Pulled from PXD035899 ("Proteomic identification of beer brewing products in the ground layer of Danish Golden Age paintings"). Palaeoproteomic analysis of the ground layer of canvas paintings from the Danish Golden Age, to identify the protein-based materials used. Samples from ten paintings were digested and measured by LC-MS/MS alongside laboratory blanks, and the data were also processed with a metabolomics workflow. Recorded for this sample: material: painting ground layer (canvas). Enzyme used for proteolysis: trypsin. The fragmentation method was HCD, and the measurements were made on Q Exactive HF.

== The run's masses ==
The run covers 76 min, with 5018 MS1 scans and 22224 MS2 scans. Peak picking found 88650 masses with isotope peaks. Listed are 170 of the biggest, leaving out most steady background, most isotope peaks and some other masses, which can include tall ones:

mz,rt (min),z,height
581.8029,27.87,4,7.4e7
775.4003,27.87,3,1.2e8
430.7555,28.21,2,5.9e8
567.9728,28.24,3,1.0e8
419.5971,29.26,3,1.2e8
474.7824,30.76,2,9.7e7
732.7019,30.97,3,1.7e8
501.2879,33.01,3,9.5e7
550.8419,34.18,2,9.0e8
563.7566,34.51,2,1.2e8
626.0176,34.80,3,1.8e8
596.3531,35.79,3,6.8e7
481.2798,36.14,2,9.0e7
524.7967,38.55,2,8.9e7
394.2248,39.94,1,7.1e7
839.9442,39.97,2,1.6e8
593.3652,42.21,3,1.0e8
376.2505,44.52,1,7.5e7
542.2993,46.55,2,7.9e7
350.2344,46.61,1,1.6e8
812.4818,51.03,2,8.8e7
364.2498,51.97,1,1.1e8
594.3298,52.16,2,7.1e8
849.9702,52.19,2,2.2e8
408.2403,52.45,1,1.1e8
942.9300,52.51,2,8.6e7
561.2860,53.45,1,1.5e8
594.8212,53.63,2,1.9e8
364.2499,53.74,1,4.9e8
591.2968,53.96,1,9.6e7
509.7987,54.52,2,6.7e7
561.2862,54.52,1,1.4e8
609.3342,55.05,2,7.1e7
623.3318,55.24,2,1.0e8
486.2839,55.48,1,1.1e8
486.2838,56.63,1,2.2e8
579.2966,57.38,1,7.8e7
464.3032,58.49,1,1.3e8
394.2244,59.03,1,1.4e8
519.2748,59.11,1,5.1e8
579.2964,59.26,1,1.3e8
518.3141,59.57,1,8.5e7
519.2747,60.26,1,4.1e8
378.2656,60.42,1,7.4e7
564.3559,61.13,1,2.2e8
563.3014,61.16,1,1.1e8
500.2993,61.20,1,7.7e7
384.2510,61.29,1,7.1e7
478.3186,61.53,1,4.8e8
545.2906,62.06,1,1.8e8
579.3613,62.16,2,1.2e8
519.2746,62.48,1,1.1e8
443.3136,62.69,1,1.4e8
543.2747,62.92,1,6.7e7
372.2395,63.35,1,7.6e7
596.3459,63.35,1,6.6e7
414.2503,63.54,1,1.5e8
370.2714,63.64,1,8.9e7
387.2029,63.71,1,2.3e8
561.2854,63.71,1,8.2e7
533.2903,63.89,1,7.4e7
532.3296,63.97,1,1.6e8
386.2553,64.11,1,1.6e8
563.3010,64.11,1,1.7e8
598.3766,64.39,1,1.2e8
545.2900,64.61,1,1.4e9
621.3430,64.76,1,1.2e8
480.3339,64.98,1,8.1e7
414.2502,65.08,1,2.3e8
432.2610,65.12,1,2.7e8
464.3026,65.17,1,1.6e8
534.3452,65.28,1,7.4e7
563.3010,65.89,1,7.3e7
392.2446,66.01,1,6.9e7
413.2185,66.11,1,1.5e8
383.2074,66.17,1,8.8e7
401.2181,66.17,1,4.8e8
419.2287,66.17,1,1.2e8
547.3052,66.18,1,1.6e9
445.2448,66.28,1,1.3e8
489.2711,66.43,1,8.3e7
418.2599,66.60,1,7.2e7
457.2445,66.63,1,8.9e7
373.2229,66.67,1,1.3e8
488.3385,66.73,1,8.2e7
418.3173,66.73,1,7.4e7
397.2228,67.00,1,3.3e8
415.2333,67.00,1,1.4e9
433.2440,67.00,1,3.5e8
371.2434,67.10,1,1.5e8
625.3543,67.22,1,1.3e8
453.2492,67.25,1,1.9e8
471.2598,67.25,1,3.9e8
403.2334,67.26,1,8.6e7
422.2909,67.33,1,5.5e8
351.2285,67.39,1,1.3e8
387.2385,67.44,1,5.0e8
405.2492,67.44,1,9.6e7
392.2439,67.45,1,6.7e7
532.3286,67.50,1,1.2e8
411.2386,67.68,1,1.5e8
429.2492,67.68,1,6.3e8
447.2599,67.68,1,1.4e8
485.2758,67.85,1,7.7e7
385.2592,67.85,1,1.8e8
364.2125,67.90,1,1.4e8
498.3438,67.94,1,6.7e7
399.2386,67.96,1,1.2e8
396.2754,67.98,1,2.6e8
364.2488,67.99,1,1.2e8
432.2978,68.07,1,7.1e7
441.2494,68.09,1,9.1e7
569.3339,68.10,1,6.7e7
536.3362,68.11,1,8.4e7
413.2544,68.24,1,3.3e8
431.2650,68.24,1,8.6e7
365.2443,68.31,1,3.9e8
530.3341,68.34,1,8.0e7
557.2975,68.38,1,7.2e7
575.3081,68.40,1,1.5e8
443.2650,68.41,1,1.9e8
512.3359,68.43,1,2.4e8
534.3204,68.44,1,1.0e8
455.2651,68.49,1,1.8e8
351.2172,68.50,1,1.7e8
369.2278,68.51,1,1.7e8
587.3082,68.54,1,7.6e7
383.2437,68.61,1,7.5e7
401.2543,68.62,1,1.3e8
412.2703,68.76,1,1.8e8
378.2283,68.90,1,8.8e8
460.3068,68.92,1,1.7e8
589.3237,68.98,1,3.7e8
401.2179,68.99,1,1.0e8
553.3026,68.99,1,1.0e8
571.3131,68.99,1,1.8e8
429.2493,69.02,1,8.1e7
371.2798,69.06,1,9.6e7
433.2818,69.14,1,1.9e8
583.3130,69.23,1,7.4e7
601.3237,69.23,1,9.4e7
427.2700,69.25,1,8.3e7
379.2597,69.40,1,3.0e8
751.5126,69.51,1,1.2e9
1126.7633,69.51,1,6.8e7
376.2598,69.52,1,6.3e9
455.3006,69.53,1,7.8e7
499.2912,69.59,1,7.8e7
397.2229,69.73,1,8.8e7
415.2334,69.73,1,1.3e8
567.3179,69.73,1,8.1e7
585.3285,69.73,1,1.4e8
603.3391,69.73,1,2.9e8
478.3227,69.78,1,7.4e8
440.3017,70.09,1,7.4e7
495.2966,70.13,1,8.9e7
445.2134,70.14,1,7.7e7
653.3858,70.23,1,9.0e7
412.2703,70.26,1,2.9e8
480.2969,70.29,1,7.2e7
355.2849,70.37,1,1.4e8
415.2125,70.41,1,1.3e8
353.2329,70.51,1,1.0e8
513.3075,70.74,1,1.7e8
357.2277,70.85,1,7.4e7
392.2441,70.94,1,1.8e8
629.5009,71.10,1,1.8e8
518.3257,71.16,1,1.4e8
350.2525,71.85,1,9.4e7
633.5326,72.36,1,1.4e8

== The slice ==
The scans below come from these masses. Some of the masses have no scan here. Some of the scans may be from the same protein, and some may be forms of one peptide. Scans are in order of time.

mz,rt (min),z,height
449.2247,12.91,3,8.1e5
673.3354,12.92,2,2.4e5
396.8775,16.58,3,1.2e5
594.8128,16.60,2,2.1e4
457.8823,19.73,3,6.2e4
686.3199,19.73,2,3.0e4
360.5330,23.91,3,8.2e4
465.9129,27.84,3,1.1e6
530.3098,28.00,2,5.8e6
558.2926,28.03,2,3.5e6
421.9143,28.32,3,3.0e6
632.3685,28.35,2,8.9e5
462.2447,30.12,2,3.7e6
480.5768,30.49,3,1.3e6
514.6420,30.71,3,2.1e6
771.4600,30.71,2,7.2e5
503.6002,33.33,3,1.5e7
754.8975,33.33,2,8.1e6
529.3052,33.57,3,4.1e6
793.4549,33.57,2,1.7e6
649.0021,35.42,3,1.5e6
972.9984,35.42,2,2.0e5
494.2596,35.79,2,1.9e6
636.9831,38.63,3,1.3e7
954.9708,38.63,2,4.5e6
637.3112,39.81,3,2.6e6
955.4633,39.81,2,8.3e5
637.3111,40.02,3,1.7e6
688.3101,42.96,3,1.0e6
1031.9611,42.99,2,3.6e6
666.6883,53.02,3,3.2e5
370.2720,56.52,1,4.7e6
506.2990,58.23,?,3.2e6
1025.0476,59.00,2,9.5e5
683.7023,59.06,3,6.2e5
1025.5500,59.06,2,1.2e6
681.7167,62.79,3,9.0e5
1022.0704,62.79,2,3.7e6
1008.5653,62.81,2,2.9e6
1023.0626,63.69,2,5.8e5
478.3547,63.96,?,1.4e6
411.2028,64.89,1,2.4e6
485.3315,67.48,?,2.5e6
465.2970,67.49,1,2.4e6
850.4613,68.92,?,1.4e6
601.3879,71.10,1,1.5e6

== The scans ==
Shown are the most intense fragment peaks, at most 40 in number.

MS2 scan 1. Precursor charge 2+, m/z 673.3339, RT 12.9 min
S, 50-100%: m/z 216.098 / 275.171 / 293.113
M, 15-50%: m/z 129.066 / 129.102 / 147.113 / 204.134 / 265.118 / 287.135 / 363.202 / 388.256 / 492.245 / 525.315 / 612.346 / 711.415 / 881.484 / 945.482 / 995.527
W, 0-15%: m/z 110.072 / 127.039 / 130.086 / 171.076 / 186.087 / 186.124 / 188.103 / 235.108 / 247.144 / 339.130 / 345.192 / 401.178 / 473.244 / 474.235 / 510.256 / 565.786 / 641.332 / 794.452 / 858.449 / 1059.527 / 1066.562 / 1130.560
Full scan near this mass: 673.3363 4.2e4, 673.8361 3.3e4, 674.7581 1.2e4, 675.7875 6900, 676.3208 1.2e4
Ranked matches:
1) TNANSM(ox)VSHIAGK (0.99)
Marked peaks: 110.072 is immonium H, 129.066 is internal-AG, 129.102 is y1-H2O, 130.086 is y1-NH3, 147.113 is y1, 186.087 is internal-NA, 186.124 is y2-H2O, 188.103 is a2, 204.134 is y2, 216.098 is b2, 275.171 is y3, 287.135 is b3, 388.256 is y4, 401.178 is b4, 473.244 is y9++, 525.315 is y5, 565.786 is y11++, 612.346 is y6, 641.332 is p-CH4SO++, 711.415 is y7, 794.452 is y8-CH4SO, 858.449 is y8, 881.484 is y9-CH4SO, 945.482 is y9, 995.527 is y10-CH4SO, 1059.527 is y10, 1066.562 is y11-CH4SO, 1130.560 is y11

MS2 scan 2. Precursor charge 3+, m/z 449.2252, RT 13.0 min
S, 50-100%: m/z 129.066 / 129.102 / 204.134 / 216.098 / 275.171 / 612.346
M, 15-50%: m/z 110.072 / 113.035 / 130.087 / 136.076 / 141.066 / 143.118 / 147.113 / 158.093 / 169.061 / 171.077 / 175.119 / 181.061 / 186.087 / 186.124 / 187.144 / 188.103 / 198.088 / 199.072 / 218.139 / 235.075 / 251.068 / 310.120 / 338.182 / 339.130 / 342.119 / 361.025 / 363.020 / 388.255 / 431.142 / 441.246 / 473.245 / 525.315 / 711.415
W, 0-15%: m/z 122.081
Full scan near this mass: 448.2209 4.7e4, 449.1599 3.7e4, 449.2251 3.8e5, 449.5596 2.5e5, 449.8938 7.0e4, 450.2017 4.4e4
The same neutral mass as scan 1, in a different charge state and at about the same time. Recurring here: that scan's y1, y2, y3, y4, y5, y6, y7 and y9++.
Ranked matches:
1) TNANSM(ox)VSHIAGK (0.99)
Marked peaks: 110.072 is immonium H, 129.066 is internal-AG, 129.102 is y1-H2O, 130.087 is y1-NH3, 147.113 is y1, 158.093 is internal-NA-CO, 186.087 is internal-NA, 186.124 is y2-H2O, 188.103 is a2, 198.088 is b2-H2O, 199.072 is b2-NH3, 204.134 is y2, 216.098 is b2, 235.075 is internal-SM(ox), 275.171 is y3, 338.182 is internal-SHI, 388.255 is y4, 441.246 is y9-CH4SO++, 473.245 is y9++, 525.315 is y5, 612.346 is y6, 711.415 is y7

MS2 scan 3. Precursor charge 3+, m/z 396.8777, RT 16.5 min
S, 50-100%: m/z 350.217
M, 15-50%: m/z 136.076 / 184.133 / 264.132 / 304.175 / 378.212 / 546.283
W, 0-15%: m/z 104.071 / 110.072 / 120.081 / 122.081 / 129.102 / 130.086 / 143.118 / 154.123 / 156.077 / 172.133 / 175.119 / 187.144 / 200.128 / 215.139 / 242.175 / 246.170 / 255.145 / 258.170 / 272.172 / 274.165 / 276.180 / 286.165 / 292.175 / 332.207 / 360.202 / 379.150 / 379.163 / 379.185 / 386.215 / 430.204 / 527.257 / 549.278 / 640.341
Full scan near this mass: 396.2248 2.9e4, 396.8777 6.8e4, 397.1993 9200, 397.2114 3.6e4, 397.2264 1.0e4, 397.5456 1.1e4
Ranked matches:
1) PSRADIYNPR (0.99)
Marked peaks: 136.076 is immonium Y, 175.119 is y1, 255.145 is y2-NH3, 264.132 is b5++, 272.172 is y2, 386.215 is y3, 430.204 is internal-SRAD, 527.257 is b5, 546.283 is y9++, 549.278 is y4, 640.341 is b6

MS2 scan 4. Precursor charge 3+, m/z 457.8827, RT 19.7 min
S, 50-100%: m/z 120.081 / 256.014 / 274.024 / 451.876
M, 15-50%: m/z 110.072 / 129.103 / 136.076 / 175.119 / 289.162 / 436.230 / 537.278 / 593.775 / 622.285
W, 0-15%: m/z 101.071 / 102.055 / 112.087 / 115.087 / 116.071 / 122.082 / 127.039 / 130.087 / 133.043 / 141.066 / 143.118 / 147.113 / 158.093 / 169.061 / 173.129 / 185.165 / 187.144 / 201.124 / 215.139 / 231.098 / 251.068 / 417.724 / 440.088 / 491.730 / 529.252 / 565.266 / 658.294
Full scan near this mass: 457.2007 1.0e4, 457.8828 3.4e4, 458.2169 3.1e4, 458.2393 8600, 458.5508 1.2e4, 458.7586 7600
Ranked matches:
1) QGGFREC(cam)TFNR (0.99)
Marked peaks: 101.071 is a1, 102.055 is immonium E, 112.087 is immonium R-NH3, 120.081 is immonium F, 133.043 is immonium C(cam), 158.093 is a2, 169.061 is b2-NH3, 175.119 is y1, 289.162 is y2, 436.230 is y3, 451.876 is p-H2O+++, 491.730 is y7++, 529.252 is b5-NH3, 537.278 is y4, 565.266 is y8++, 593.775 is y9++, 622.285 is y10++, 658.294 is b6-NH3

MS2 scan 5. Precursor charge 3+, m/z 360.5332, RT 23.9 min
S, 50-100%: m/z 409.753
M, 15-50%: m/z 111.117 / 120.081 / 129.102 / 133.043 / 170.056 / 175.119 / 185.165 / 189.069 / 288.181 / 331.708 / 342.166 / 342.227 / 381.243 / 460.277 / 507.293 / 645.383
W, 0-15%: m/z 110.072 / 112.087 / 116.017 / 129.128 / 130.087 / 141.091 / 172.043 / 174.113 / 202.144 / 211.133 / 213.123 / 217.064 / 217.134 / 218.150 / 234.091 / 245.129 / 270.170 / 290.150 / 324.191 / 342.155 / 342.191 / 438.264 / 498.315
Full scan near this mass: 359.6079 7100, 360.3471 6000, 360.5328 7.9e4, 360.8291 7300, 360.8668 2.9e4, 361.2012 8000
Ranked matches:
1) C(cam)TGVFAIRR (0.99)
Marked peaks: 112.087 is immonium R-NH3, 120.081 is immonium F, 133.043 is a1, 175.119 is y1, 234.091 is a2, 331.708 is y5++, 381.243 is y6++, 409.753 is y7++, 460.277 is y8++, 498.315 is y4-NH3, 645.383 is y5-NH3

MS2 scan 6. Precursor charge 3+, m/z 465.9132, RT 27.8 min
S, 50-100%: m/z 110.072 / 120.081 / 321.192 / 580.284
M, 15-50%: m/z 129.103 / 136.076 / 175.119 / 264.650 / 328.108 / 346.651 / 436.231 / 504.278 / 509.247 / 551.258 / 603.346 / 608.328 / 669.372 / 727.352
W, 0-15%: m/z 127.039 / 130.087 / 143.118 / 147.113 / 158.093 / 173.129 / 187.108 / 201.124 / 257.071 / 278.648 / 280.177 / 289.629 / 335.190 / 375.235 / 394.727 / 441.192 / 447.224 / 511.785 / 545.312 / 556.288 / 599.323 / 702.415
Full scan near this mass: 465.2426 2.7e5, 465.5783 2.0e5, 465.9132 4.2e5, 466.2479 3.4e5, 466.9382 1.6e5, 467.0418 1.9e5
Ranked matches:
1) HK(me)EFLFAGNYR (0.85)
Marked peaks: 110.072 is immonium H, 120.081 is immonium F, 136.076 is immonium Y, 158.093 is y1-NH3, 175.119 is y1, 278.648 is b4++, 280.177 is b2, 335.190 is b5++, 509.247 is y4, 556.288 is b4, 580.284 is y5, 669.372 is b5, 727.352 is y6

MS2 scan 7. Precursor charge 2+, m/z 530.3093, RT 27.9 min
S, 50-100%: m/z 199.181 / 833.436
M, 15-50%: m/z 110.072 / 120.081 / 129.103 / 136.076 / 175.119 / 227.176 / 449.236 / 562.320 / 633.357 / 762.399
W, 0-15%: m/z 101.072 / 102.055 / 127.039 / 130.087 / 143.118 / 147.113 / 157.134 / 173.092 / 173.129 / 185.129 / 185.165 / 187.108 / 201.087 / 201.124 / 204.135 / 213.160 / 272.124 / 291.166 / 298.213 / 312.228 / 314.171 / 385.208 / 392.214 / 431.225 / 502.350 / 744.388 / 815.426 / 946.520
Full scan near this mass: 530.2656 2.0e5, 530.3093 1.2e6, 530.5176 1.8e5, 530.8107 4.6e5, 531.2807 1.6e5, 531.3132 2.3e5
Ranked matches:
1) LLAEALGTSGK (0.99)
Marked peaks: 102.055 is immonium E, 129.103 is y1-H2O, 130.087 is y1-NH3, 147.113 is y1, 157.134 is internal-LA-CO, 173.092 is internal-AE-CO, 185.129 is internal-LA, 187.108 is y2-NH3, 199.181 is a2, 201.087 is internal-AE, 204.135 is y2, 227.176 is b2, 272.124 is internal-AEA, 291.166 is y3, 298.213 is b3, 314.171 is internal-LAE, 385.208 is internal-LAEA, 392.214 is y4, 431.225 is y5-H2O, 449.236 is y5, 562.320 is y6, 633.357 is y7, 744.388 is y8-H2O, 762.399 is y8, 815.426 is y9-H2O, 833.436 is y9, 946.520 is y10

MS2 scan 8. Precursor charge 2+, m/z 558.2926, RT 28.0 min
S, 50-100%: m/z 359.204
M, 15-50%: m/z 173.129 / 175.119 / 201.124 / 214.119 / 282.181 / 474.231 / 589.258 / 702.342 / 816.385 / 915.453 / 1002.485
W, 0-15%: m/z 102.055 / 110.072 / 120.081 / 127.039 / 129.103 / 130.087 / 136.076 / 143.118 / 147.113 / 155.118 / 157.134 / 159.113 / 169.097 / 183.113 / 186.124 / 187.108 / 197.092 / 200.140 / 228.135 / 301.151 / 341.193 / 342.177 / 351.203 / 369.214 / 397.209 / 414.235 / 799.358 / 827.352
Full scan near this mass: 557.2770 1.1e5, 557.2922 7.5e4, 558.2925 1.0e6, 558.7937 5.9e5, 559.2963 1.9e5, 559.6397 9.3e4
Ranked matches:
1) LSVNIDDPSR (0.99)
Marked peaks: 159.113 is internal-SV-CO, 169.097 is internal-SV-H2O, 173.129 is a2, 175.119 is y1, 183.113 is b2-H2O, 186.124 is internal-VN-CO, 187.108 is internal-SV, 200.140 is internal-NI-CO, 201.124 is b2, 214.119 is internal-VN, 228.135 is internal-NI, 282.181 is b3-H2O, 301.151 is internal-SVN, 341.193 is y3-H2O, 342.177 is y3-NH3, 359.204 is y3, 397.209 is b4-NH3, 414.235 is b4, 474.231 is y4, 589.258 is y5, 702.342 is y6, 799.358 is y7-NH3, 816.385 is y7, 915.453 is y8, 1002.485 is y9

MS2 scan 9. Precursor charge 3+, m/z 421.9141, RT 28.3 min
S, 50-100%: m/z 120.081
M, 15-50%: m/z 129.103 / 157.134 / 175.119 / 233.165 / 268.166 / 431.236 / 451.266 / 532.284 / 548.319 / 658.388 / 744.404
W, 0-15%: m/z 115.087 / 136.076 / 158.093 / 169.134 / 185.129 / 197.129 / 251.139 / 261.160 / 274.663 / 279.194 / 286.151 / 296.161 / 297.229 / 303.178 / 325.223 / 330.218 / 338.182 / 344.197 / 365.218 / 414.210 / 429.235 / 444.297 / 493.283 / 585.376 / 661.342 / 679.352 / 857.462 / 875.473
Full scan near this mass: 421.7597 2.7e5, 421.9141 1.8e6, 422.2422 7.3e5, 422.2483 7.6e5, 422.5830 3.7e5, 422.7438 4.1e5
Ranked matches:
1) FLKPVFTQQR (0.99)
Marked peaks: 120.081 is immonium F, 158.093 is y1-NH3, 169.134 is internal-PV-CO, 175.119 is y1, 197.129 is internal-PV, 233.165 is a2, 261.160 is b2, 286.151 is y2-NH3, 303.178 is y2, 325.223 is internal-KPV, 344.197 is internal-PVF, 414.210 is y3-NH3, 429.235 is y7-H2O++, 431.236 is y3, 493.283 is y8-H2O++, 532.284 is y4, 585.376 is b5, 661.342 is y5-H2O, 679.352 is y5, 857.462 is y7-H2O, 875.473 is y7

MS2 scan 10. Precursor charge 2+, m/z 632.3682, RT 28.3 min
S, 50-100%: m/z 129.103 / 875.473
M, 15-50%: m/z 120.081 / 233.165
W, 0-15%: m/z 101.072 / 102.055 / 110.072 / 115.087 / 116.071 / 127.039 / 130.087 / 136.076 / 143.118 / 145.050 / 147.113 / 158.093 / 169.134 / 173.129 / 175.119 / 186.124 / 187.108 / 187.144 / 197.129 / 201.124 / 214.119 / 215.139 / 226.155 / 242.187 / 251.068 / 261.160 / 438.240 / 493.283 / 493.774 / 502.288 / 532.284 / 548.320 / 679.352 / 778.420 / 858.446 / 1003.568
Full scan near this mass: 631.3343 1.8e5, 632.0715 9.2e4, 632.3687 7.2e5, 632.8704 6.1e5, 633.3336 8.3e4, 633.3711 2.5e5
The same neutral mass as scan 9, at another charge and at about the same time. Recurring here: that scan's b2, y1, y4, y5 and y7.
Ranked matches:
1) FLKPVFTQQR (0.99)
Marked peaks: 101.072 is immonium Q, 120.081 is immonium F, 158.093 is y1-NH3, 169.134 is internal-PV-CO, 175.119 is y1, 197.129 is internal-PV, 226.155 is internal-KP, 233.165 is a2, 242.187 is internal-LK, 261.160 is b2, 438.240 is y7++, 493.283 is y8-H2O++, 493.774 is y8-NH3++, 502.288 is y8++, 532.284 is y4, 679.352 is y5, 778.420 is y6, 858.446 is y7-NH3, 875.473 is y7, 1003.568 is y8

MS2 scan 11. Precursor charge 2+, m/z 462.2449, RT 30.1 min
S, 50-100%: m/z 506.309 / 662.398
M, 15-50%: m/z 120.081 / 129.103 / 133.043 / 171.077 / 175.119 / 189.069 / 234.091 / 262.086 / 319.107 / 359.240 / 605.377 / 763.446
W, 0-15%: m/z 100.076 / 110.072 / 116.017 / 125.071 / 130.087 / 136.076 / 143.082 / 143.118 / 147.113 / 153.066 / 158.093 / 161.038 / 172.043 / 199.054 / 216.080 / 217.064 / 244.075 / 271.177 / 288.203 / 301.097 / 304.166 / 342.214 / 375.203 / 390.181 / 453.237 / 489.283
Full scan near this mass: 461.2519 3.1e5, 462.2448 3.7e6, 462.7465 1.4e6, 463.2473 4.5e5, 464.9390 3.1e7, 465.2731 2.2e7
Ranked matches:
1) C(cam)TGVFAIR (0.99)
Marked peaks: 120.081 is immonium F, 133.043 is a1, 158.093 is y1-NH3, 175.119 is y1, 234.091 is a2, 244.075 is b2-H2O, 262.086 is b2, 271.177 is y2-NH3, 288.203 is y2, 301.097 is b3-H2O, 304.166 is internal-GVF, 319.107 is b3, 342.214 is y3-NH3, 359.240 is y3, 375.203 is internal-GVFA, 453.237 is p-H2O++, 489.283 is y4-NH3, 506.309 is y4, 605.377 is y5, 662.398 is y6, 763.446 is y7

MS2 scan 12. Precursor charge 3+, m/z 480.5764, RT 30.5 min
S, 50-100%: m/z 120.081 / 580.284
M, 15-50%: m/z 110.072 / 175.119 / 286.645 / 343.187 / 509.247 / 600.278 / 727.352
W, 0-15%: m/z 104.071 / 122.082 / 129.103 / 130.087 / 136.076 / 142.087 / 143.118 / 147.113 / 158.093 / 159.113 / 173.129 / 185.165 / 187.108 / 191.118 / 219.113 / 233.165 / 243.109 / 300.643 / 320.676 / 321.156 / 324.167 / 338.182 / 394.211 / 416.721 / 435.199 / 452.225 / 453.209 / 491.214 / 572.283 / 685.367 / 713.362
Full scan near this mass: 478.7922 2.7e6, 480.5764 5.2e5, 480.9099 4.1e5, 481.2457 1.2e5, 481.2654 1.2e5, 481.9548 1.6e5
Against scan 6, the neutral mass is about 43.99 Da heavier. Recurring here: scan 6's y1, y4, y5 and y6. Moved by the same mass, divided by the ion's charge: that scan's b2 to 324.167, b4 to 600.278, b4++ to 300.643, b5 to 713.362.
Ranked matches:
1) HK(cm)EFLFAGNYR (0.75)
Marked peaks: 110.072 is immonium H, 120.081 is immonium F, 136.076 is immonium Y, 158.093 is y1-NH3, 175.119 is y1, 191.118 is internal-FA-CO, 219.113 is internal-FA, 243.109 is internal-AGN, 300.643 is b4++, 321.156 is y2-NH3, 324.167 is b2, 338.182 is y2, 435.199 is b3-H2O, 452.225 is y3, 453.209 is b3, 509.247 is y4, 572.283 is a4, 580.284 is y5, 600.278 is b4, 685.367 is a5, 713.362 is b5, 727.352 is y6

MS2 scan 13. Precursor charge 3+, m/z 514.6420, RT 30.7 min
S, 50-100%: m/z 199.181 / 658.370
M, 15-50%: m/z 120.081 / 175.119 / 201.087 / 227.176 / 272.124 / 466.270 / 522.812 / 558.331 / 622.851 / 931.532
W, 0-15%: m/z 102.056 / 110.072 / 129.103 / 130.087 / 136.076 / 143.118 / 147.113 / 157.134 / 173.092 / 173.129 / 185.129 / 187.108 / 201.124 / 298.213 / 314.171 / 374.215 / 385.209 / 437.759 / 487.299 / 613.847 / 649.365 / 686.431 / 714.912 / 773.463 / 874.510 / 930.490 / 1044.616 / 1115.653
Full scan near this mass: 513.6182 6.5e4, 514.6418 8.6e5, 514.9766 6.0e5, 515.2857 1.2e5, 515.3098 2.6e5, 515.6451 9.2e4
Against scan 7, this peptide measures about 482.30 Da heavier. The peaks in common include scan 7's b2 and b3. Moved by the same mass: scan 7's y2 to 686.431 (y6 here), y3 to 773.463 (y7 here), y4 to 874.510 (y8 here), y5 to 931.532 (y9 here), y6 to 1044.616 (y10 here).
Ranked matches:
1) LLAEALGTSGK(me)IAQR (0.90)
Marked peaks: 102.056 is immonium E, 157.134 is internal-LA-CO, 173.092 is internal-AE-CO, 175.119 is y1, 185.129 is internal-LA, 199.181 is a2, 201.087 is internal-AE, 227.176 is b2, 272.124 is internal-AEA, 298.213 is b3, 314.171 is internal-LAE, 374.215 is y3, 385.209 is internal-LAEA, 437.759 is y8++, 466.270 is y9++, 487.299 is y4, 522.812 is y10++, 558.331 is y11++, 613.847 is y12-H2O++, 622.851 is y12++, 649.365 is y13-H2O++, 658.370 is y13++, 686.431 is y6, 714.912 is y14++, 773.463 is y7, 874.510 is y8, 931.532 is y9, 1044.616 is y10, 1115.653 is y11

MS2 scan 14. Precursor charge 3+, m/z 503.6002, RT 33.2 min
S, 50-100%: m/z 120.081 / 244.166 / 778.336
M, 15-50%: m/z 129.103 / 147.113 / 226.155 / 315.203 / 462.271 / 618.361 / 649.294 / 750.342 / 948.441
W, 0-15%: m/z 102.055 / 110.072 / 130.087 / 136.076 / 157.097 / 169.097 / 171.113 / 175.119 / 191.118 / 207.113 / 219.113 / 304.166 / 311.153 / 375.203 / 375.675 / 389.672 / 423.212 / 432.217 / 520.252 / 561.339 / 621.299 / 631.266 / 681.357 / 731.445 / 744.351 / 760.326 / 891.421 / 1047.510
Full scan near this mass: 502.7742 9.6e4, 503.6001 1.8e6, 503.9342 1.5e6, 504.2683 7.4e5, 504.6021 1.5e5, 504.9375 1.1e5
Ranked matches:
1) FSREEELGVFAPK (0.99)
Marked peaks: 102.055 is immonium E, 120.081 is immonium F, 129.103 is y1-H2O, 130.087 is y1-NH3, 147.113 is y1, 157.097 is internal-GV, 169.097 is internal-AP, 171.113 is internal-LG, 191.118 is internal-FA-CO, 207.113 is a2, 219.113 is internal-FA, 226.155 is y2-H2O, 244.166 is y2, 304.166 is internal-GVF, 315.203 is y3, 375.203 is internal-GVFA, 389.672 is b6++, 462.271 is y4, 520.252 is b4, 561.339 is y5, 618.361 is y6, 621.299 is a5, 649.294 is b5, 681.357 is y12++, 731.445 is y7, 750.342 is a6, 760.326 is b6-H2O, 778.336 is b6, 891.421 is b7, 948.441 is b8, 1047.510 is b9

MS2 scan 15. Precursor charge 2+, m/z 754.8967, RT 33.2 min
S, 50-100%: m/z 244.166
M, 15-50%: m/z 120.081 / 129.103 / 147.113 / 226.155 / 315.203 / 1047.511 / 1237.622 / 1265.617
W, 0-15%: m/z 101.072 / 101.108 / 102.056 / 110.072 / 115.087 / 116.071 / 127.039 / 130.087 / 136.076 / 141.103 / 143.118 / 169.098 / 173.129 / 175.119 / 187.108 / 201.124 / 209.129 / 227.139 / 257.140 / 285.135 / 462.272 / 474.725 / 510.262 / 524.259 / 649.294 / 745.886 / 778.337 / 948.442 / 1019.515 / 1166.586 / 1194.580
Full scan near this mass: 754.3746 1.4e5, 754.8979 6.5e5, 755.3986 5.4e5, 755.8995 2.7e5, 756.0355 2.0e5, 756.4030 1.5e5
Same neutral mass as scan 14, at another charge and at about the same time. Recurring here: scan 14's b5, b6, b8, b9, y1, y2, y3 and y4.
Ranked matches:
1) FSREEELGVFAPK (0.99)
Marked peaks: 101.108 is immonium K, 102.056 is immonium E, 120.081 is immonium F, 129.103 is y1-H2O, 130.087 is y1-NH3, 141.103 is internal-AP-CO, 147.113 is y1, 169.098 is internal-AP, 226.155 is y2-H2O, 227.139 is y2-NH3, 244.166 is y2, 315.203 is y3, 462.272 is y4, 474.725 is b8++, 524.259 is b9++, 649.294 is b5, 745.886 is p-H2O++, 778.337 is b6, 948.442 is b8, 1019.515 is a9, 1047.511 is b9, 1166.586 is a10, 1194.580 is b10, 1237.622 is a11, 1265.617 is b11

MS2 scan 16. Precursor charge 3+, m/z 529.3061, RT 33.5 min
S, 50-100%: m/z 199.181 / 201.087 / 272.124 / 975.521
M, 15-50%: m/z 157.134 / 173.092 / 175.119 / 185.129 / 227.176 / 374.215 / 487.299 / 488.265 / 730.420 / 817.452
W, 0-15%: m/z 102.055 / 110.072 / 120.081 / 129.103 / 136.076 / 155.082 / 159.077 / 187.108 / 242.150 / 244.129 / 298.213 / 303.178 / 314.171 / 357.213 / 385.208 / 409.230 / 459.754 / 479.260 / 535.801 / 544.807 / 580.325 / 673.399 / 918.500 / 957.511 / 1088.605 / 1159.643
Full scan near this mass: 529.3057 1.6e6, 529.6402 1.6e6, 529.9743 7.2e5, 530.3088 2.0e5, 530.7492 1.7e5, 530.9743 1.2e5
Compared with scan 13, the neutral mass is about 43.99 Da heavier. Recurring here: scan 13's b2, b3, y1, y3 and y4. Moved by the same mass, divided by the ion's charge: that scan's y6 to 730.420, y7 to 817.452, y8 to 918.500, y8++ to 459.754, y9 to 975.521.
Ranked matches:
1) LLAEALGTSGK(cm)IAQR (0.75)
Marked peaks: 102.055 is immonium E, 157.134 is internal-LA-CO, 159.077 is internal-GT, 173.092 is internal-AE-CO, 175.119 is y1, 185.129 is internal-LA, 199.181 is a2, 201.087 is internal-AE, 227.176 is b2, 242.150 is internal-ALG, 244.129 is internal-GK(cm), 272.124 is internal-AEA, 298.213 is b3, 303.178 is y2, 314.171 is internal-LAE, 357.213 is internal-GK(cm)I, 374.215 is y3, 385.208 is internal-LAEA, 409.230 is y7++, 459.754 is y8++, 479.260 is y9-H2O++, 487.299 is y4, 488.265 is y9++, 535.801 is y10-H2O++, 544.807 is y10++, 580.325 is y11++, 673.399 is y5, 730.420 is y6, 817.452 is y7, 918.500 is y8, 957.511 is y9-H2O, 975.521 is y9, 1088.605 is y10, 1159.643 is y11

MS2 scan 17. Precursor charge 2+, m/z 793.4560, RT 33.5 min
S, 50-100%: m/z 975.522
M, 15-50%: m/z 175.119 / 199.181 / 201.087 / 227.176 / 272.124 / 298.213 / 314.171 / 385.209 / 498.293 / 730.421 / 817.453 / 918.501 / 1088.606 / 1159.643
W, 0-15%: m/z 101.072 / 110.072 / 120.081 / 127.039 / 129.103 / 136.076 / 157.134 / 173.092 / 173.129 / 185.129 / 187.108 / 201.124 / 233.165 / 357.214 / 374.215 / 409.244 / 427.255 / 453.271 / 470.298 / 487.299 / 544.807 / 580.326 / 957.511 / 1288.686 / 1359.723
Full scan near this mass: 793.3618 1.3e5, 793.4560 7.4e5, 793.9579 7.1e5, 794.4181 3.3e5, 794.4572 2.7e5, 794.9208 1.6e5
Compared with scan 13, the neutral mass is about 43.99 Da heavier. The peaks in common include that scan's b2, b3, y1, y3 and y4. Moved by the same mass: that scan's y6 to 730.421, y7 to 817.453, y8 to 918.501, y9 to 975.522, y10 to 1088.606.
Ranked matches:
1) LLAEALGTSGK(cm)IAQR (0.75)
Marked peaks: 101.072 is immonium Q, 157.134 is internal-LA-CO, 173.092 is internal-AE-CO, 175.119 is y1, 185.129 is internal-LA, 199.181 is a2, 201.087 is internal-AE, 227.176 is b2, 272.124 is internal-AEA, 298.213 is b3, 314.171 is internal-LAE, 357.214 is internal-GK(cm)I, 374.215 is y3, 385.209 is internal-LAEA, 409.244 is b4-H2O, 427.255 is b4, 470.298 is a5, 487.299 is y4, 498.293 is b5, 544.807 is y10++, 580.326 is y11++, 730.421 is y6, 817.453 is y7, 918.501 is y8, 957.511 is y9-H2O, 975.522 is y9, 1088.606 is y10, 1159.643 is y11, 1288.686 is y12, 1359.723 is y13

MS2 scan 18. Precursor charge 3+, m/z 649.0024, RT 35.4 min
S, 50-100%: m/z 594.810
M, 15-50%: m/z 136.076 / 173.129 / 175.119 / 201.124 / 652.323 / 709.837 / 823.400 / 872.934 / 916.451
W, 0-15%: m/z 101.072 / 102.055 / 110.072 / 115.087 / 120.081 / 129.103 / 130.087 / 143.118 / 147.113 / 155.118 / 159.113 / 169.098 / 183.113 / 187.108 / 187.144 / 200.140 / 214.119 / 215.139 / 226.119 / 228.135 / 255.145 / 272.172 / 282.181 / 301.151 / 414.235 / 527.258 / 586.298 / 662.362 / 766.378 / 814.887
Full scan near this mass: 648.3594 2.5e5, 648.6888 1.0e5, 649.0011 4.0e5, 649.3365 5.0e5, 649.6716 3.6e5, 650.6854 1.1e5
Compared with scan 8, the neutral mass is about 829.41 Da heavier. The peaks in common include that scan's b2, b4 and y1.
Ranked matches:
1) LSVNIDDPSRADIYNPR (0.99)
Marked peaks: 136.076 is immonium Y, 159.113 is internal-SV-CO, 169.098 is internal-SV-H2O, 173.129 is a2, 175.119 is y1, 183.113 is b2-H2O, 187.108 is internal-SV, 200.140 is internal-NI-CO, 201.124 is b2, 214.119 is internal-VN, 228.135 is internal-NI, 255.145 is y2-NH3, 272.172 is y2, 282.181 is b3-H2O, 301.151 is internal-SVN, 414.235 is b4, 527.258 is internal-PSRAD, 586.298 is y10-NH3++, 594.810 is y10++, 652.323 is y11++, 662.362 is y5, 709.837 is y12++, 766.378 is y13++, 814.887 is y14-NH3++, 823.400 is y14++, 872.934 is y15++, 916.451 is y16++

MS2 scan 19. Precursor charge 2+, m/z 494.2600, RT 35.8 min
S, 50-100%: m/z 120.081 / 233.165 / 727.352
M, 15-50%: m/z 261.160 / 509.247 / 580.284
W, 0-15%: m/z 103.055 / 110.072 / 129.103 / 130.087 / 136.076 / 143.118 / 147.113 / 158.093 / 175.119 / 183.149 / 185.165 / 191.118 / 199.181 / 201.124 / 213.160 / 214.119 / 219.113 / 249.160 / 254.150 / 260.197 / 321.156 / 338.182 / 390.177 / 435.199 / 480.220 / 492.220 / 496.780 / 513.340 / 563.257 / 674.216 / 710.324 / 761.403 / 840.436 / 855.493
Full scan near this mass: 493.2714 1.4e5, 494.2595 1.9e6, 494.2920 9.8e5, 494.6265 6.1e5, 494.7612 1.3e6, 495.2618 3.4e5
Relative to scan 6, the neutral mass is about 408.21 Da lighter. The peaks in common include scan 6's y1, y4, y5 and y6. Shifted by that mass: scan 6's b5 to 261.160 (b2 here).
Ranked matches:
1) FLFAGNYR (0.99)
Marked peaks: 120.081 is immonium F, 136.076 is immonium Y, 158.093 is y1-NH3, 175.119 is y1, 191.118 is internal-FA-CO, 219.113 is internal-FA, 233.165 is a2, 261.160 is b2, 321.156 is y2-NH3, 338.182 is y2, 390.177 is internal-FAGN, 435.199 is y3-NH3, 492.220 is y4-NH3, 509.247 is y4, 563.257 is y5-NH3, 580.284 is y5, 710.324 is y6-NH3, 727.352 is y6, 840.436 is y7

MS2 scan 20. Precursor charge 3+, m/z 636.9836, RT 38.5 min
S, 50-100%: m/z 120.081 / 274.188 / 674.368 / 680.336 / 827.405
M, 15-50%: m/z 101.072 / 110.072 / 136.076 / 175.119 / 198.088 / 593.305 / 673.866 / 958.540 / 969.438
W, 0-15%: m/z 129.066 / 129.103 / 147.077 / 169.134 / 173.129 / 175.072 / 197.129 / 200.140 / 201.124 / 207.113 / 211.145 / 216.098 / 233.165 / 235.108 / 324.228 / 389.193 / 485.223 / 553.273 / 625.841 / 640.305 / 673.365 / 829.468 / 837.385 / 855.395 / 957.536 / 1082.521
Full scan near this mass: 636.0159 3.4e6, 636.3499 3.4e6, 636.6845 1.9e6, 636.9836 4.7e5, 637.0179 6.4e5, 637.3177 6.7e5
Ranked matches:
1) SSQLHSSQNIFSGFDVR (0.99)
Marked peaks: 101.072 is immonium Q, 110.072 is immonium H, 120.081 is immonium F, 147.077 is a2, 175.072 is b2, 175.119 is y1, 198.088 is internal-SQ-H2O, 207.113 is internal-FS-CO, 216.098 is internal-SQ, 235.108 is internal-FS, 274.188 is y2, 485.223 is b9++, 553.273 is b5, 593.305 is y5, 640.305 is b6, 680.336 is y6, 827.405 is y7, 837.385 is b8-H2O, 855.395 is b8, 969.438 is b9, 1082.521 is b10

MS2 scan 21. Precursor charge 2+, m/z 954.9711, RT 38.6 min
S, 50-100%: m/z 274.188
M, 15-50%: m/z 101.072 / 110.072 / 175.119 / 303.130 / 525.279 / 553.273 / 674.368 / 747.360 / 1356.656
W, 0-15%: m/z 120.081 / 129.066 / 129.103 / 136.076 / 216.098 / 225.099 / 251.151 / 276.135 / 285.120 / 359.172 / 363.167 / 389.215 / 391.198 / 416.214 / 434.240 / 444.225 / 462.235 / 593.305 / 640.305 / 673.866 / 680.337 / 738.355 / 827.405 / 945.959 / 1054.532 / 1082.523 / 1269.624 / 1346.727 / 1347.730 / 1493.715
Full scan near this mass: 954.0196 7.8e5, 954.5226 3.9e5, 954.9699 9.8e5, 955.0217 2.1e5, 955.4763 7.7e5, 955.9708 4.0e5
Same neutral mass as scan 20, in a different charge state and at about the same time. Recurring here: that scan's b5, b6, b10, y1, y2, y5, y6 and y7.
Ranked matches:
1) SSQLHSSQNIFSGFDVR (0.99)
Marked peaks: 101.072 is immonium Q, 110.072 is immonium H, 120.081 is immonium F, 175.119 is y1, 216.098 is internal-SQ, 225.099 is internal-HS, 251.151 is internal-LH, 274.188 is y2, 285.120 is b3-H2O, 303.130 is b3, 389.215 is y3, 416.214 is b4, 462.235 is y8-NH3++, 525.279 is a5, 553.273 is b5, 593.305 is y5, 640.305 is b6, 680.337 is y6, 738.355 is y13-H2O++, 747.360 is y13++, 827.405 is y7, 945.959 is p-H2O++, 1054.532 is y9, 1082.523 is b10, 1269.624 is y11, 1356.656 is y12, 1493.715 is y13

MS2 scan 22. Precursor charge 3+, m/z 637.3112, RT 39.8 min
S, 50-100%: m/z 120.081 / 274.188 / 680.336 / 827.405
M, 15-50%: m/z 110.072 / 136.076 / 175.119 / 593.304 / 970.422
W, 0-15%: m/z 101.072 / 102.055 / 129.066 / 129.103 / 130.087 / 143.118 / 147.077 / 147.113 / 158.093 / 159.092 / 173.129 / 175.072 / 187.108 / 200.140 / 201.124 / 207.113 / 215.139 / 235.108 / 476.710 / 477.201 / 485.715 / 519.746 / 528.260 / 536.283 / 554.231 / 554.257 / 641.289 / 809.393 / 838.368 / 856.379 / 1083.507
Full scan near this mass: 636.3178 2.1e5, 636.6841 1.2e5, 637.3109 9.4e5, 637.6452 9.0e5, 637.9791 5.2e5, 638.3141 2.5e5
Relative to scan 20, this peptide measures about 0.98 Da heavier. The peaks in common include that scan's b2, y1, y2, y5, y6 and y7. Shifted by that mass, divided by the ion's charge: scan 20's b5 to 554.257, b6 to 641.289, b8 to 856.379, b9 to 970.422, b9++ to 485.715.
Ranked matches:
1) SSQ(deam)LHSSQNIFSGFDVR (0.95)
Marked peaks: 101.072 is immonium Q, 110.072 is immonium H, 120.081 is immonium F, 147.077 is a2, 158.093 is y1-NH3, 175.072 is b2, 175.119 is y1, 207.113 is internal-FS-CO, 235.108 is internal-FS, 274.188 is y2, 476.710 is b9-H2O++, 477.201 is b9-NH3++, 485.715 is b9++, 536.283 is y4, 554.257 is b5, 593.304 is y5, 641.289 is b6, 680.336 is y6, 809.393 is y7-H2O, 827.405 is y7, 838.368 is b8-H2O, 856.379 is b8, 970.422 is b9, 1083.507 is b10

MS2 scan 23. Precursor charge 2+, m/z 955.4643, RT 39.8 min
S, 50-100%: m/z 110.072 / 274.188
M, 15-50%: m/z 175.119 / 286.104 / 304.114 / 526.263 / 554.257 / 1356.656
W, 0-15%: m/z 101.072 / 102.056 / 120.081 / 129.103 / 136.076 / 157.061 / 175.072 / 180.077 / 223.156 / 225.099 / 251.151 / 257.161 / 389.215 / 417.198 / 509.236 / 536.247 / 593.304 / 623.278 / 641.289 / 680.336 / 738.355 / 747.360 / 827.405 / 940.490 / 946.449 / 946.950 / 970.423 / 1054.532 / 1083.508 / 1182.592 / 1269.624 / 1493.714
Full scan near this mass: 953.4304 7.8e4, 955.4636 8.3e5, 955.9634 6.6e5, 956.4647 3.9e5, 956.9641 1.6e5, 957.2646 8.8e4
Same neutral mass as scan 22, at another charge and at about the same time. The peaks in common include that scan's b6, b9, b10, y1, y2, y5, y6 and y7.
Ranked matches:
1) SSQ(deam)LHSSQNIFSGFDVR (0.99)
Marked peaks: 101.072 is immonium Q, 110.072 is immonium H, 120.081 is immonium F, 157.061 is b2-H2O, 175.072 is b2, 175.119 is y1, 223.156 is internal-LH-CO, 225.099 is internal-HS, 251.151 is internal-LH, 257.161 is y2-NH3, 274.188 is y2, 286.104 is b3-H2O, 304.114 is b3, 389.215 is y3, 417.198 is b4, 526.263 is a5, 536.247 is b5-H2O, 554.257 is b5, 593.304 is y5, 623.278 is b6-H2O, 641.289 is b6, 680.336 is y6, 738.355 is y13-H2O++, 747.360 is y13++, 827.405 is y7, 940.490 is y8, 946.449 is p-H2O++, 946.950 is p-NH3++, 970.423 is b9, 1054.532 is y9, 1083.508 is b10, 1182.592 is y10, 1269.624 is y11, 1356.656 is y12, 1493.714 is y13

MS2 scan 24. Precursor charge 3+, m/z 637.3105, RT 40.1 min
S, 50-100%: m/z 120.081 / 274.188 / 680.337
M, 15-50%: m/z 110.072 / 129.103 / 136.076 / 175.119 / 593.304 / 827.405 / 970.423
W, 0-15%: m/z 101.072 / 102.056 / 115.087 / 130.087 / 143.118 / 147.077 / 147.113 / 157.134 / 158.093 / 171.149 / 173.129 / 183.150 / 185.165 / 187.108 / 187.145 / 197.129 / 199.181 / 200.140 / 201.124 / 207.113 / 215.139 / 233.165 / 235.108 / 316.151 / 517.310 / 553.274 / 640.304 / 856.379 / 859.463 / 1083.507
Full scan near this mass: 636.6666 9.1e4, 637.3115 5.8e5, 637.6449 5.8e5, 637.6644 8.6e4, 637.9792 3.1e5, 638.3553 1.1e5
Same precursor as scan 22 and at about the same time. A modification may sit on another residue here, which would move the fragments between the two sites. Shared peaks include scan 22's b8, b9, b10, y1, y2, y5, y6 and y7.
Ranked matches:
1) SSQLHSSQ(deam)NIFSGFDVR (0.90)
2) SSQLHSSQN(deam)IFSGFDVR (0.05)
These differ only in where the modification sits.
Marked peaks (first sequence): 101.072 is immonium Q, 110.072 is immonium H, 120.081 is immonium F, 147.077 is a2, 158.093 is y1-NH3, 175.119 is y1, 207.113 is internal-FS-CO, 235.108 is internal-FS, 274.188 is y2, 553.274 is b5, 593.304 is y5, 640.304 is b6, 680.337 is y6, 827.405 is y7, 856.379 is b8, 970.423 is b9, 1083.507 is b10

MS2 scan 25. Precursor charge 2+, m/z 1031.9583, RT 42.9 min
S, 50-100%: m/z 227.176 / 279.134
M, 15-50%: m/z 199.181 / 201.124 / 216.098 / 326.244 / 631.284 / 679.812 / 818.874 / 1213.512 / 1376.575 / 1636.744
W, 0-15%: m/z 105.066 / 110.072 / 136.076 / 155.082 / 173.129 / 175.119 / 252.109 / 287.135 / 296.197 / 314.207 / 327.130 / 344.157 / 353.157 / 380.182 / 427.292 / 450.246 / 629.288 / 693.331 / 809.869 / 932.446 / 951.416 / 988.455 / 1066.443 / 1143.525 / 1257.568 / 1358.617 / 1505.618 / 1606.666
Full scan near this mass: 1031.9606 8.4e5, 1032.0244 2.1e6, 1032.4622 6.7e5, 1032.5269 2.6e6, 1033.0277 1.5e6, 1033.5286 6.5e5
Ranked matches:
1) SQAGLTEYFDEENEQFR (0.99)
Marked peaks: 136.076 is immonium Y, 175.119 is y1, 216.098 is b2, 287.135 is b3, 327.130 is b4-NH3, 344.157 is b4, 450.246 is y3, 693.331 is y5, 951.416 is y7, 1066.443 is y8, 1213.512 is y9, 1376.575 is y10, 1505.618 is y11, 1606.666 is y12

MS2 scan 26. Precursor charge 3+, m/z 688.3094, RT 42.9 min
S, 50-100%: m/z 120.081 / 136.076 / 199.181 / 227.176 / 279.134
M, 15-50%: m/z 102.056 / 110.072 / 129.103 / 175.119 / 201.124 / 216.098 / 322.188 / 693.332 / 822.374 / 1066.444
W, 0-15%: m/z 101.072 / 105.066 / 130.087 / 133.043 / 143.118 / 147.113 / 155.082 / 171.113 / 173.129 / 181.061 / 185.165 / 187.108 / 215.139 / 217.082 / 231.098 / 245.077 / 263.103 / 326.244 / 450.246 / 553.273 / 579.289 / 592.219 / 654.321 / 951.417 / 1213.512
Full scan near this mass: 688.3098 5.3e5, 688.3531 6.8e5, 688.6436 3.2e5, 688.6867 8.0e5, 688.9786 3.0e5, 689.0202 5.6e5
Same neutral mass as scan 25, at another charge and at about the same time. Recurring here: that scan's b2, y1, y3, y5, y7, y8 and y9.
Ranked matches:
1) SQAGLTEYFDEENEQFR (0.99)
Marked peaks: 101.072 is immonium Q, 102.056 is immonium E, 120.081 is immonium F, 136.076 is immonium Y, 143.118 is internal-GL-CO, 171.113 is internal-GL, 175.119 is y1, 215.139 is internal-LT, 216.098 is b2, 217.082 is internal-DE-CO, 231.098 is internal-TE, 245.077 is internal-DE, 263.103 is internal-FD, 322.188 is y2, 450.246 is y3, 579.289 is y4, 693.332 is y5, 822.374 is y6, 951.417 is y7, 1066.444 is y8, 1213.512 is y9

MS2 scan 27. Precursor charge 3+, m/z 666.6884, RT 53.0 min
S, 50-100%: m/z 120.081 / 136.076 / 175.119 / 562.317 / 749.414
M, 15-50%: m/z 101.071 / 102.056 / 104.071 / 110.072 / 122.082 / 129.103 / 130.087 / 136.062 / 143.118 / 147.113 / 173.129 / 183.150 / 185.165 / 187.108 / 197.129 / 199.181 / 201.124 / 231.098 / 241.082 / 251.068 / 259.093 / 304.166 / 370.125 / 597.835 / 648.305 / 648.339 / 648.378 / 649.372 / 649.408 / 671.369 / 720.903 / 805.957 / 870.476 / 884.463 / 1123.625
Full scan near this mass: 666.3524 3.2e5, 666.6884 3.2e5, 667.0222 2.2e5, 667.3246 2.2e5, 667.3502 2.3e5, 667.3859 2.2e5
Ranked matches:
1) EEELGVFAPK(me)FSQSIFR (0.85)
Marked peaks: 101.071 is immonium Q, 102.056 is a1, 120.081 is immonium F, 173.129 is internal-SI-CO, 175.119 is y1, 201.124 is internal-SI, 231.098 is a2, 241.082 is b2-H2O, 259.093 is b2, 304.166 is internal-GVF, 370.125 is b3-H2O, 562.317 is y9++, 597.835 is y10++, 671.369 is y11++, 720.903 is y12++, 749.414 is y13++, 805.957 is y14++, 870.476 is y15++, 884.463 is y7, 1123.625 is y9

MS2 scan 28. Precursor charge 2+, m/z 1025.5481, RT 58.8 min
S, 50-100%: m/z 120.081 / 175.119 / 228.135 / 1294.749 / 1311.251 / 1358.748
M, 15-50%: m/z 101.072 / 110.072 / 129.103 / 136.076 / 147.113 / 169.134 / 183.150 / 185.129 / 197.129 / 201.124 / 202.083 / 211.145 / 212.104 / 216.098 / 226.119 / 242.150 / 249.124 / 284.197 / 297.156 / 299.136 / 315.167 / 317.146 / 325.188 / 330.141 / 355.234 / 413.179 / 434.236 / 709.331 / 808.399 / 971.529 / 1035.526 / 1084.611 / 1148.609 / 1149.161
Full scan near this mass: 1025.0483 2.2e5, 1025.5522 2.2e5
Ranked matches:
1) LNSQTFPILNIVQM(ox)SATR at M+1 (0.90)
2) LNSQ(deam)TFPILNIVQM(ox)SATR (0.10)
A deamidated peptide is hard to tell from a heavier isotope of the unmodified one.
Marked peaks (first sequence): 101.072 is immonium Q, 120.081 is immonium F, 175.119 is y1, 228.135 is b2, 297.156 is b3-H2O, 299.136 is internal-SQT-H2O, 315.167 is b3, 317.146 is internal-SQT, 330.141 is internal-NSQ, 434.236 is y4, 709.331 is y6, 808.399 is y7, 971.529 is y9-CH4SO, 1035.526 is y9, 1084.611 is y10-CH4SO, 1148.609 is y10, 1294.749 is y12-CH4SO, 1358.748 is y12

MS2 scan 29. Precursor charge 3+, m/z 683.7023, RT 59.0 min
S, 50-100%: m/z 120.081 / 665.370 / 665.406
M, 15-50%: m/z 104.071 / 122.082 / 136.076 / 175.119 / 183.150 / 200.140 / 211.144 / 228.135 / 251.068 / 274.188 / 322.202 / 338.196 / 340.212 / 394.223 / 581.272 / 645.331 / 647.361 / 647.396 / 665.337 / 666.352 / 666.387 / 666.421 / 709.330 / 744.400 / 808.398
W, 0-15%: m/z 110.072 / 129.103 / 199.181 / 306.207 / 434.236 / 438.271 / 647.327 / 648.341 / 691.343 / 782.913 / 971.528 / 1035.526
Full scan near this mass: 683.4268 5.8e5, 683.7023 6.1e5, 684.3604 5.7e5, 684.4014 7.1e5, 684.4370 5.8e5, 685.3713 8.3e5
Ranked matches:
1) LNSQTFPILNIVQM(ox)SATR (0.90)
Marked peaks: 120.081 is immonium F, 175.119 is y1, 200.140 is a2, 228.135 is b2, 434.236 is y4, 438.271 is internal-PILN, 581.272 is y5, 645.331 is y6-CH4SO, 691.343 is b6, 709.330 is y6, 744.400 is y13-H2O++, 808.398 is y7, 971.528 is y9-CH4SO, 1035.526 is y9

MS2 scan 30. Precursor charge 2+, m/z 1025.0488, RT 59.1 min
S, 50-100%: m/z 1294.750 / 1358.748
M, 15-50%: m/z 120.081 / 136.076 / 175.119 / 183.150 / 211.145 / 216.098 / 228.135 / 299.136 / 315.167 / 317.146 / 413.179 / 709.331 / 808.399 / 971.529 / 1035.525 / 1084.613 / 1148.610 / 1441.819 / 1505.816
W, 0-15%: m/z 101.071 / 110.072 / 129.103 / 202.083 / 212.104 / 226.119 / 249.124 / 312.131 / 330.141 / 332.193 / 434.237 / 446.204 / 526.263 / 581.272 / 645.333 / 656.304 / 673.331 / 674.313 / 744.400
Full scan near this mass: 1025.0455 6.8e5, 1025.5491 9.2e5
Same neutral mass as scan 29, in a different charge state and at about the same time. Shared peaks include that scan's b2, y1, y4, y5, y6, y7 and y9.
Ranked matches:
1) LNSQTFPILNIVQM(ox)SATR (0.99)
Marked peaks: 101.071 is immonium Q, 120.081 is immonium F, 175.119 is y1, 183.150 is internal-PI-CO, 202.083 is internal-NS, 211.145 is internal-PI, 216.098 is internal-SQ, 228.135 is b2, 249.124 is internal-TF, 299.136 is internal-SQT-H2O, 312.131 is internal-NSQ-H2O, 315.167 is b3, 317.146 is internal-SQT, 330.141 is internal-NSQ, 434.237 is y4, 526.263 is b5-H2O, 581.272 is y5, 645.333 is y6-CH4SO, 673.331 is b6-H2O, 674.313 is b6-NH3, 709.331 is y6, 744.400 is y13-H2O++, 808.399 is y7, 971.529 is y9-CH4SO, 1035.525 is y9, 1084.613 is y10-CH4SO, 1148.610 is y10, 1294.750 is y12-CH4SO, 1358.748 is y12, 1441.819 is y13-CH4SO, 1505.816 is y13

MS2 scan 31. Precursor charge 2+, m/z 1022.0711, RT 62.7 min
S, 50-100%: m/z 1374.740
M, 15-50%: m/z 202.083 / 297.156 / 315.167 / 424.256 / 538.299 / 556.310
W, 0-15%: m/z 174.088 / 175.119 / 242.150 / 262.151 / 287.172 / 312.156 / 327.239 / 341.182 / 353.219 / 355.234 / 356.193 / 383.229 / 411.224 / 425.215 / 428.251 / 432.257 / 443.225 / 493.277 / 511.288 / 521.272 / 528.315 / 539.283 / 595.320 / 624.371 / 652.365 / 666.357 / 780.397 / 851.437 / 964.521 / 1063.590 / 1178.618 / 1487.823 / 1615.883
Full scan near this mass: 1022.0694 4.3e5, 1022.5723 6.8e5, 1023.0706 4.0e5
Ranked matches:
1) NSILGALPVDVIANAYGISR (0.99)
Marked peaks: 174.088 is a2, 175.119 is y1, 202.083 is b2, 242.150 is internal-LGA, 262.151 is y2, 287.172 is a3, 297.156 is b3-H2O, 312.156 is internal-PVD, 315.167 is b3, 355.234 is internal-ILGA, 411.224 is b4-NH3, 428.251 is b4, 432.257 is y4, 528.315 is a6, 538.299 is b6-H2O, 539.283 is b6-NH3, 556.310 is b6, 595.320 is y5, 652.365 is b7-NH3, 666.357 is y6, 780.397 is y7, 851.437 is y8, 964.521 is y9, 1063.590 is y10, 1178.618 is y11, 1374.740 is y13, 1487.823 is y14, 1615.883 is y16

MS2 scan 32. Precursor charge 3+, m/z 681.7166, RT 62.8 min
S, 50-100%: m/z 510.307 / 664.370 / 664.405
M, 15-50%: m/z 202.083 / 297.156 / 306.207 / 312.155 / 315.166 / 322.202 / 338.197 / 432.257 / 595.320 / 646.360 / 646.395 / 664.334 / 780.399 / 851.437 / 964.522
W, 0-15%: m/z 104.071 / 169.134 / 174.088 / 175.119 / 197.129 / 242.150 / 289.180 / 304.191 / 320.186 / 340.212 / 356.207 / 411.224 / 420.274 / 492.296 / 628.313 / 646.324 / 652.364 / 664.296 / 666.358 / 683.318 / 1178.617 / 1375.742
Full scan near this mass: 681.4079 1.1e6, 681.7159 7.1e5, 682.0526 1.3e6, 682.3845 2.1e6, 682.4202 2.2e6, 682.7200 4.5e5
Same neutral mass as scan 31, in a different charge state and at about the same time. The peaks in common include that scan's y1, y4, y5, y6, y7, y8, y9 and y11.
Ranked matches:
1) NSILGALPVDVIANAYGISR (0.99)
Marked peaks: 174.088 is a2, 175.119 is y1, 202.083 is b2, 242.150 is internal-LGA, 297.156 is b3-H2O, 312.155 is internal-PVD, 315.166 is b3, 411.224 is b4-NH3, 432.257 is y4, 595.320 is y5, 652.364 is b7-NH3, 666.358 is y6, 780.399 is y7, 851.437 is y8, 964.522 is y9, 1178.617 is y11

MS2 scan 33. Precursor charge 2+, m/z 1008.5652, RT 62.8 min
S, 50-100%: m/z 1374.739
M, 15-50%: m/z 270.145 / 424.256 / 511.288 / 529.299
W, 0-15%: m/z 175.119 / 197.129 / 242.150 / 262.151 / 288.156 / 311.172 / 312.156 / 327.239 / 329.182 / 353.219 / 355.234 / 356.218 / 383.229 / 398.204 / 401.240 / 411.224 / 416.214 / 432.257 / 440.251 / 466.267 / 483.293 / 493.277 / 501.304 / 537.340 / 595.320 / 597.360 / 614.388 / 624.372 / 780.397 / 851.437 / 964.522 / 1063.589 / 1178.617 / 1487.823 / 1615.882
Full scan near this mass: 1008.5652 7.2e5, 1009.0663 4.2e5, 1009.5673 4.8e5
Ranked matches:
1) SSILGALPVDVIANAYGISR (0.99)
Marked peaks: 175.119 is y1, 197.129 is internal-PV, 242.150 is internal-LGA, 262.151 is y2, 270.145 is b3-H2O, 288.156 is b3, 312.156 is internal-PVD, 355.234 is internal-ILGA, 383.229 is b4-H2O, 401.240 is b4, 411.224 is internal-PVDV, 432.257 is y4, 440.251 is b5-H2O, 501.304 is a6, 511.288 is b6-H2O, 529.299 is b6, 595.320 is y5, 624.372 is b7-H2O, 780.397 is y7, 851.437 is y8, 964.522 is y9, 1063.589 is y10, 1178.617 is y11, 1374.739 is y13, 1487.823 is y14, 1615.882 is y16

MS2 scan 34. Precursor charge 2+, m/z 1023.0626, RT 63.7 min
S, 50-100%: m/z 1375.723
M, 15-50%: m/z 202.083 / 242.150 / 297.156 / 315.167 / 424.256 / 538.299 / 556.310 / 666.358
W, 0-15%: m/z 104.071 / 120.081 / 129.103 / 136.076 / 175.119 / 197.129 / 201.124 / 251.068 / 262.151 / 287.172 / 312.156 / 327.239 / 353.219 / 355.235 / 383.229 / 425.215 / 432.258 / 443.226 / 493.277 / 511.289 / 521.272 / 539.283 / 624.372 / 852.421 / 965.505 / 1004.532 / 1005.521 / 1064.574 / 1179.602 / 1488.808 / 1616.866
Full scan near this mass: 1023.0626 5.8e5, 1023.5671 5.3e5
Ranked matches:
1) NSILGALPVDVIAN(deam)AYGISR at M+1 (0.90)
Marked peaks: 136.076 is immonium Y, 175.119 is y1, 197.129 is internal-PV, 201.124 is internal-SI, 202.083 is b2, 242.150 is internal-LGA, 262.151 is y2, 287.172 is a3, 297.156 is b3-H2O, 312.156 is internal-PVD, 315.167 is b3, 355.235 is internal-ILGA, 432.258 is y4, 538.299 is b6-H2O, 539.283 is b6-NH3, 556.310 is b6, 666.358 is y6, 852.421 is y8, 965.505 is y9, 1064.574 is y10, 1179.602 is y11, 1375.723 is y13, 1488.808 is y14, 1616.866 is y16

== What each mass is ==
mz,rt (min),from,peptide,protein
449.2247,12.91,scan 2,TNANSM(ox)VSHIAGK,Cupin type-1 domain-containing protein (A0A9R1IUF8)
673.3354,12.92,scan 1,TNANSM(ox)VSHIAGK,Cupin type-1 domain-containing protein (A0A9R1IUF8)
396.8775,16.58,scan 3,PSRADIYNPR,Cupin type-1 domain-containing protein (A0A9R1IUF8)
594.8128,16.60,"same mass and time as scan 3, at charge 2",PSRADIYNPR,Cupin type-1 domain-containing protein (A0A9R1IUF8)
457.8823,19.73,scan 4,QGGFREC(cam)TFNR,Cupin type-1 domain-containing protein (A0A9R1IUF8)
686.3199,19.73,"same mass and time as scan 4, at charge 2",QGGFREC(cam)TFNR,Cupin type-1 domain-containing protein (A0A9R1IUF8)
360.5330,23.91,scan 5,C(cam)TGVFAIRR,Cupin type-1 domain-containing protein (A0A9R1IUF8)
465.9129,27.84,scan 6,HK(me)EFLFAGNYR,Cupin type-1 domain-containing protein (A0A9R1IUF8)
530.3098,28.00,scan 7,LLAEALGTSGK,Cupin type-1 domain-containing protein (A0A9R1IUF8)
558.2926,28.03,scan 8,LSVNIDDPSR,Cupin type-1 domain-containing protein (A0A9R1IUF8)
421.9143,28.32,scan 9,FLKPVFTQQR,Cupin type-1 domain-containing protein (A0A9R1IUF8)
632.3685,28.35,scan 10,FLKPVFTQQR,Cupin type-1 domain-containing protein (A0A9R1IUF8)
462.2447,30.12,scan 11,C(cam)TGVFAIR,Cupin type-1 domain-containing protein (A0A9R1IUF8)
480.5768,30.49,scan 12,HK(cm)EFLFAGNYR (uncertain),"Cupin type-1 domain-containing protein (A0A9R1IUF8), if the peptide is right"
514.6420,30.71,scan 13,LLAEALGTSGK(me)IAQR,Cupin type-1 domain-containing protein (A0A9R1IUF8)
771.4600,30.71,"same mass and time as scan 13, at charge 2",LLAEALGTSGK(me)IAQR,Cupin type-1 domain-containing protein (A0A9R1IUF8)
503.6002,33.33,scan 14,FSREEELGVFAPK,Cupin type-1 domain-containing protein (A0A9R1IUF8)
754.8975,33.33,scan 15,FSREEELGVFAPK,Cupin type-1 domain-containing protein (A0A9R1IUF8)
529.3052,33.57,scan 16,LLAEALGTSGK(cm)IAQR (uncertain),"Cupin type-1 domain-containing protein (A0A9R1IUF8), if the peptide is right"
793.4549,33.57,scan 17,LLAEALGTSGK(cm)IAQR (uncertain),"Cupin type-1 domain-containing protein (A0A9R1IUF8), if the peptide is right"
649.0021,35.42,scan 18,LSVNIDDPSRADIYNPR,Cupin type-1 domain-containing protein (A0A9R1IUF8)
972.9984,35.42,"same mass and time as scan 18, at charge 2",LSVNIDDPSRADIYNPR,Cupin type-1 domain-containing protein (A0A9R1IUF8)
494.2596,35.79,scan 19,FLFAGNYR,Cupin type-1 domain-containing protein (A0A9R1IUF8)
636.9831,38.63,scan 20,SSQLHSSQNIFSGFDVR,Cupin type-1 domain-containing protein (A0A9R1IUF8)
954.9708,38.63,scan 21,SSQLHSSQNIFSGFDVR,Cupin type-1 domain-containing protein (A0A9R1IUF8)
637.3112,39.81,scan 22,SSQ(deam)LHSSQNIFSGFDVR,Cupin type-1 domain-containing protein (A0A9R1IUF8)
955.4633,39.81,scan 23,SSQ(deam)LHSSQNIFSGFDVR,Cupin type-1 domain-containing protein (A0A9R1IUF8)
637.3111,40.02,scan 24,SSQLHSSQ(deam)NIFSGFDVR (site uncertain),Cupin type-1 domain-containing protein (A0A9R1IUF8)
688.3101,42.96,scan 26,SQAGLTEYFDEENEQFR,Cupin type-1 domain-containing protein (A0A9R1IUF8)
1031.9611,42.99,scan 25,SQAGLTEYFDEENEQFR,Cupin type-1 domain-containing protein (A0A9R1IUF8)
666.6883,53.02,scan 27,EEELGVFAPK(me)FSQSIFR,Cupin type-1 domain-containing protein (A0A9R1IUF8)
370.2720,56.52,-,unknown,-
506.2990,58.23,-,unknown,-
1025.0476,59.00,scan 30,LNSQTFPILNIVQM(ox)SATR,Cupin type-1 domain-containing protein (A0A9R1IUF8)
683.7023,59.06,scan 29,LNSQTFPILNIVQM(ox)SATR,Cupin type-1 domain-containing protein (A0A9R1IUF8)
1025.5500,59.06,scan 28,LNSQTFPILNIVQM(ox)SATR at M+1,Cupin type-1 domain-containing protein (A0A9R1IUF8)
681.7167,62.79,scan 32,NSILGALPVDVIANAYGISR,Cupin type-1 domain-containing protein (A0A9R1IUF8)
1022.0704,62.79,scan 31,NSILGALPVDVIANAYGISR,Cupin type-1 domain-containing protein (A0A9R1IUF8)
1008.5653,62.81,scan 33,SSILGALPVDVIANAYGISR,a variant or close relative of Cupin type-1 domain-containing protein (A0A9R1IUF8)
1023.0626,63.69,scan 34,NSILGALPVDVIAN(deam)AYGISR at M+1,Cupin type-1 domain-containing protein (A0A9R1IUF8)
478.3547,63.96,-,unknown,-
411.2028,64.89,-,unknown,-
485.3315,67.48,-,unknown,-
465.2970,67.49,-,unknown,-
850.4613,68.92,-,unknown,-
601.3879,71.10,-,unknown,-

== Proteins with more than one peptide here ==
- Scans 1, 2, 3, 4, 5, 6, 7, 8, 9, 10, 11, 13, 14, 15, 18, 19, 20, 21, 22, 23, 24, 25, 26, 27, 28, 29, 30, 31, 32, 33 and 34: 19 peptides of Cupin type-1 domain-containing protein (CFC21_010342, A0A9R1IUF8, Triticum aestivum) or of its close relatives. Scans 12, 16 and 17 may belong here too.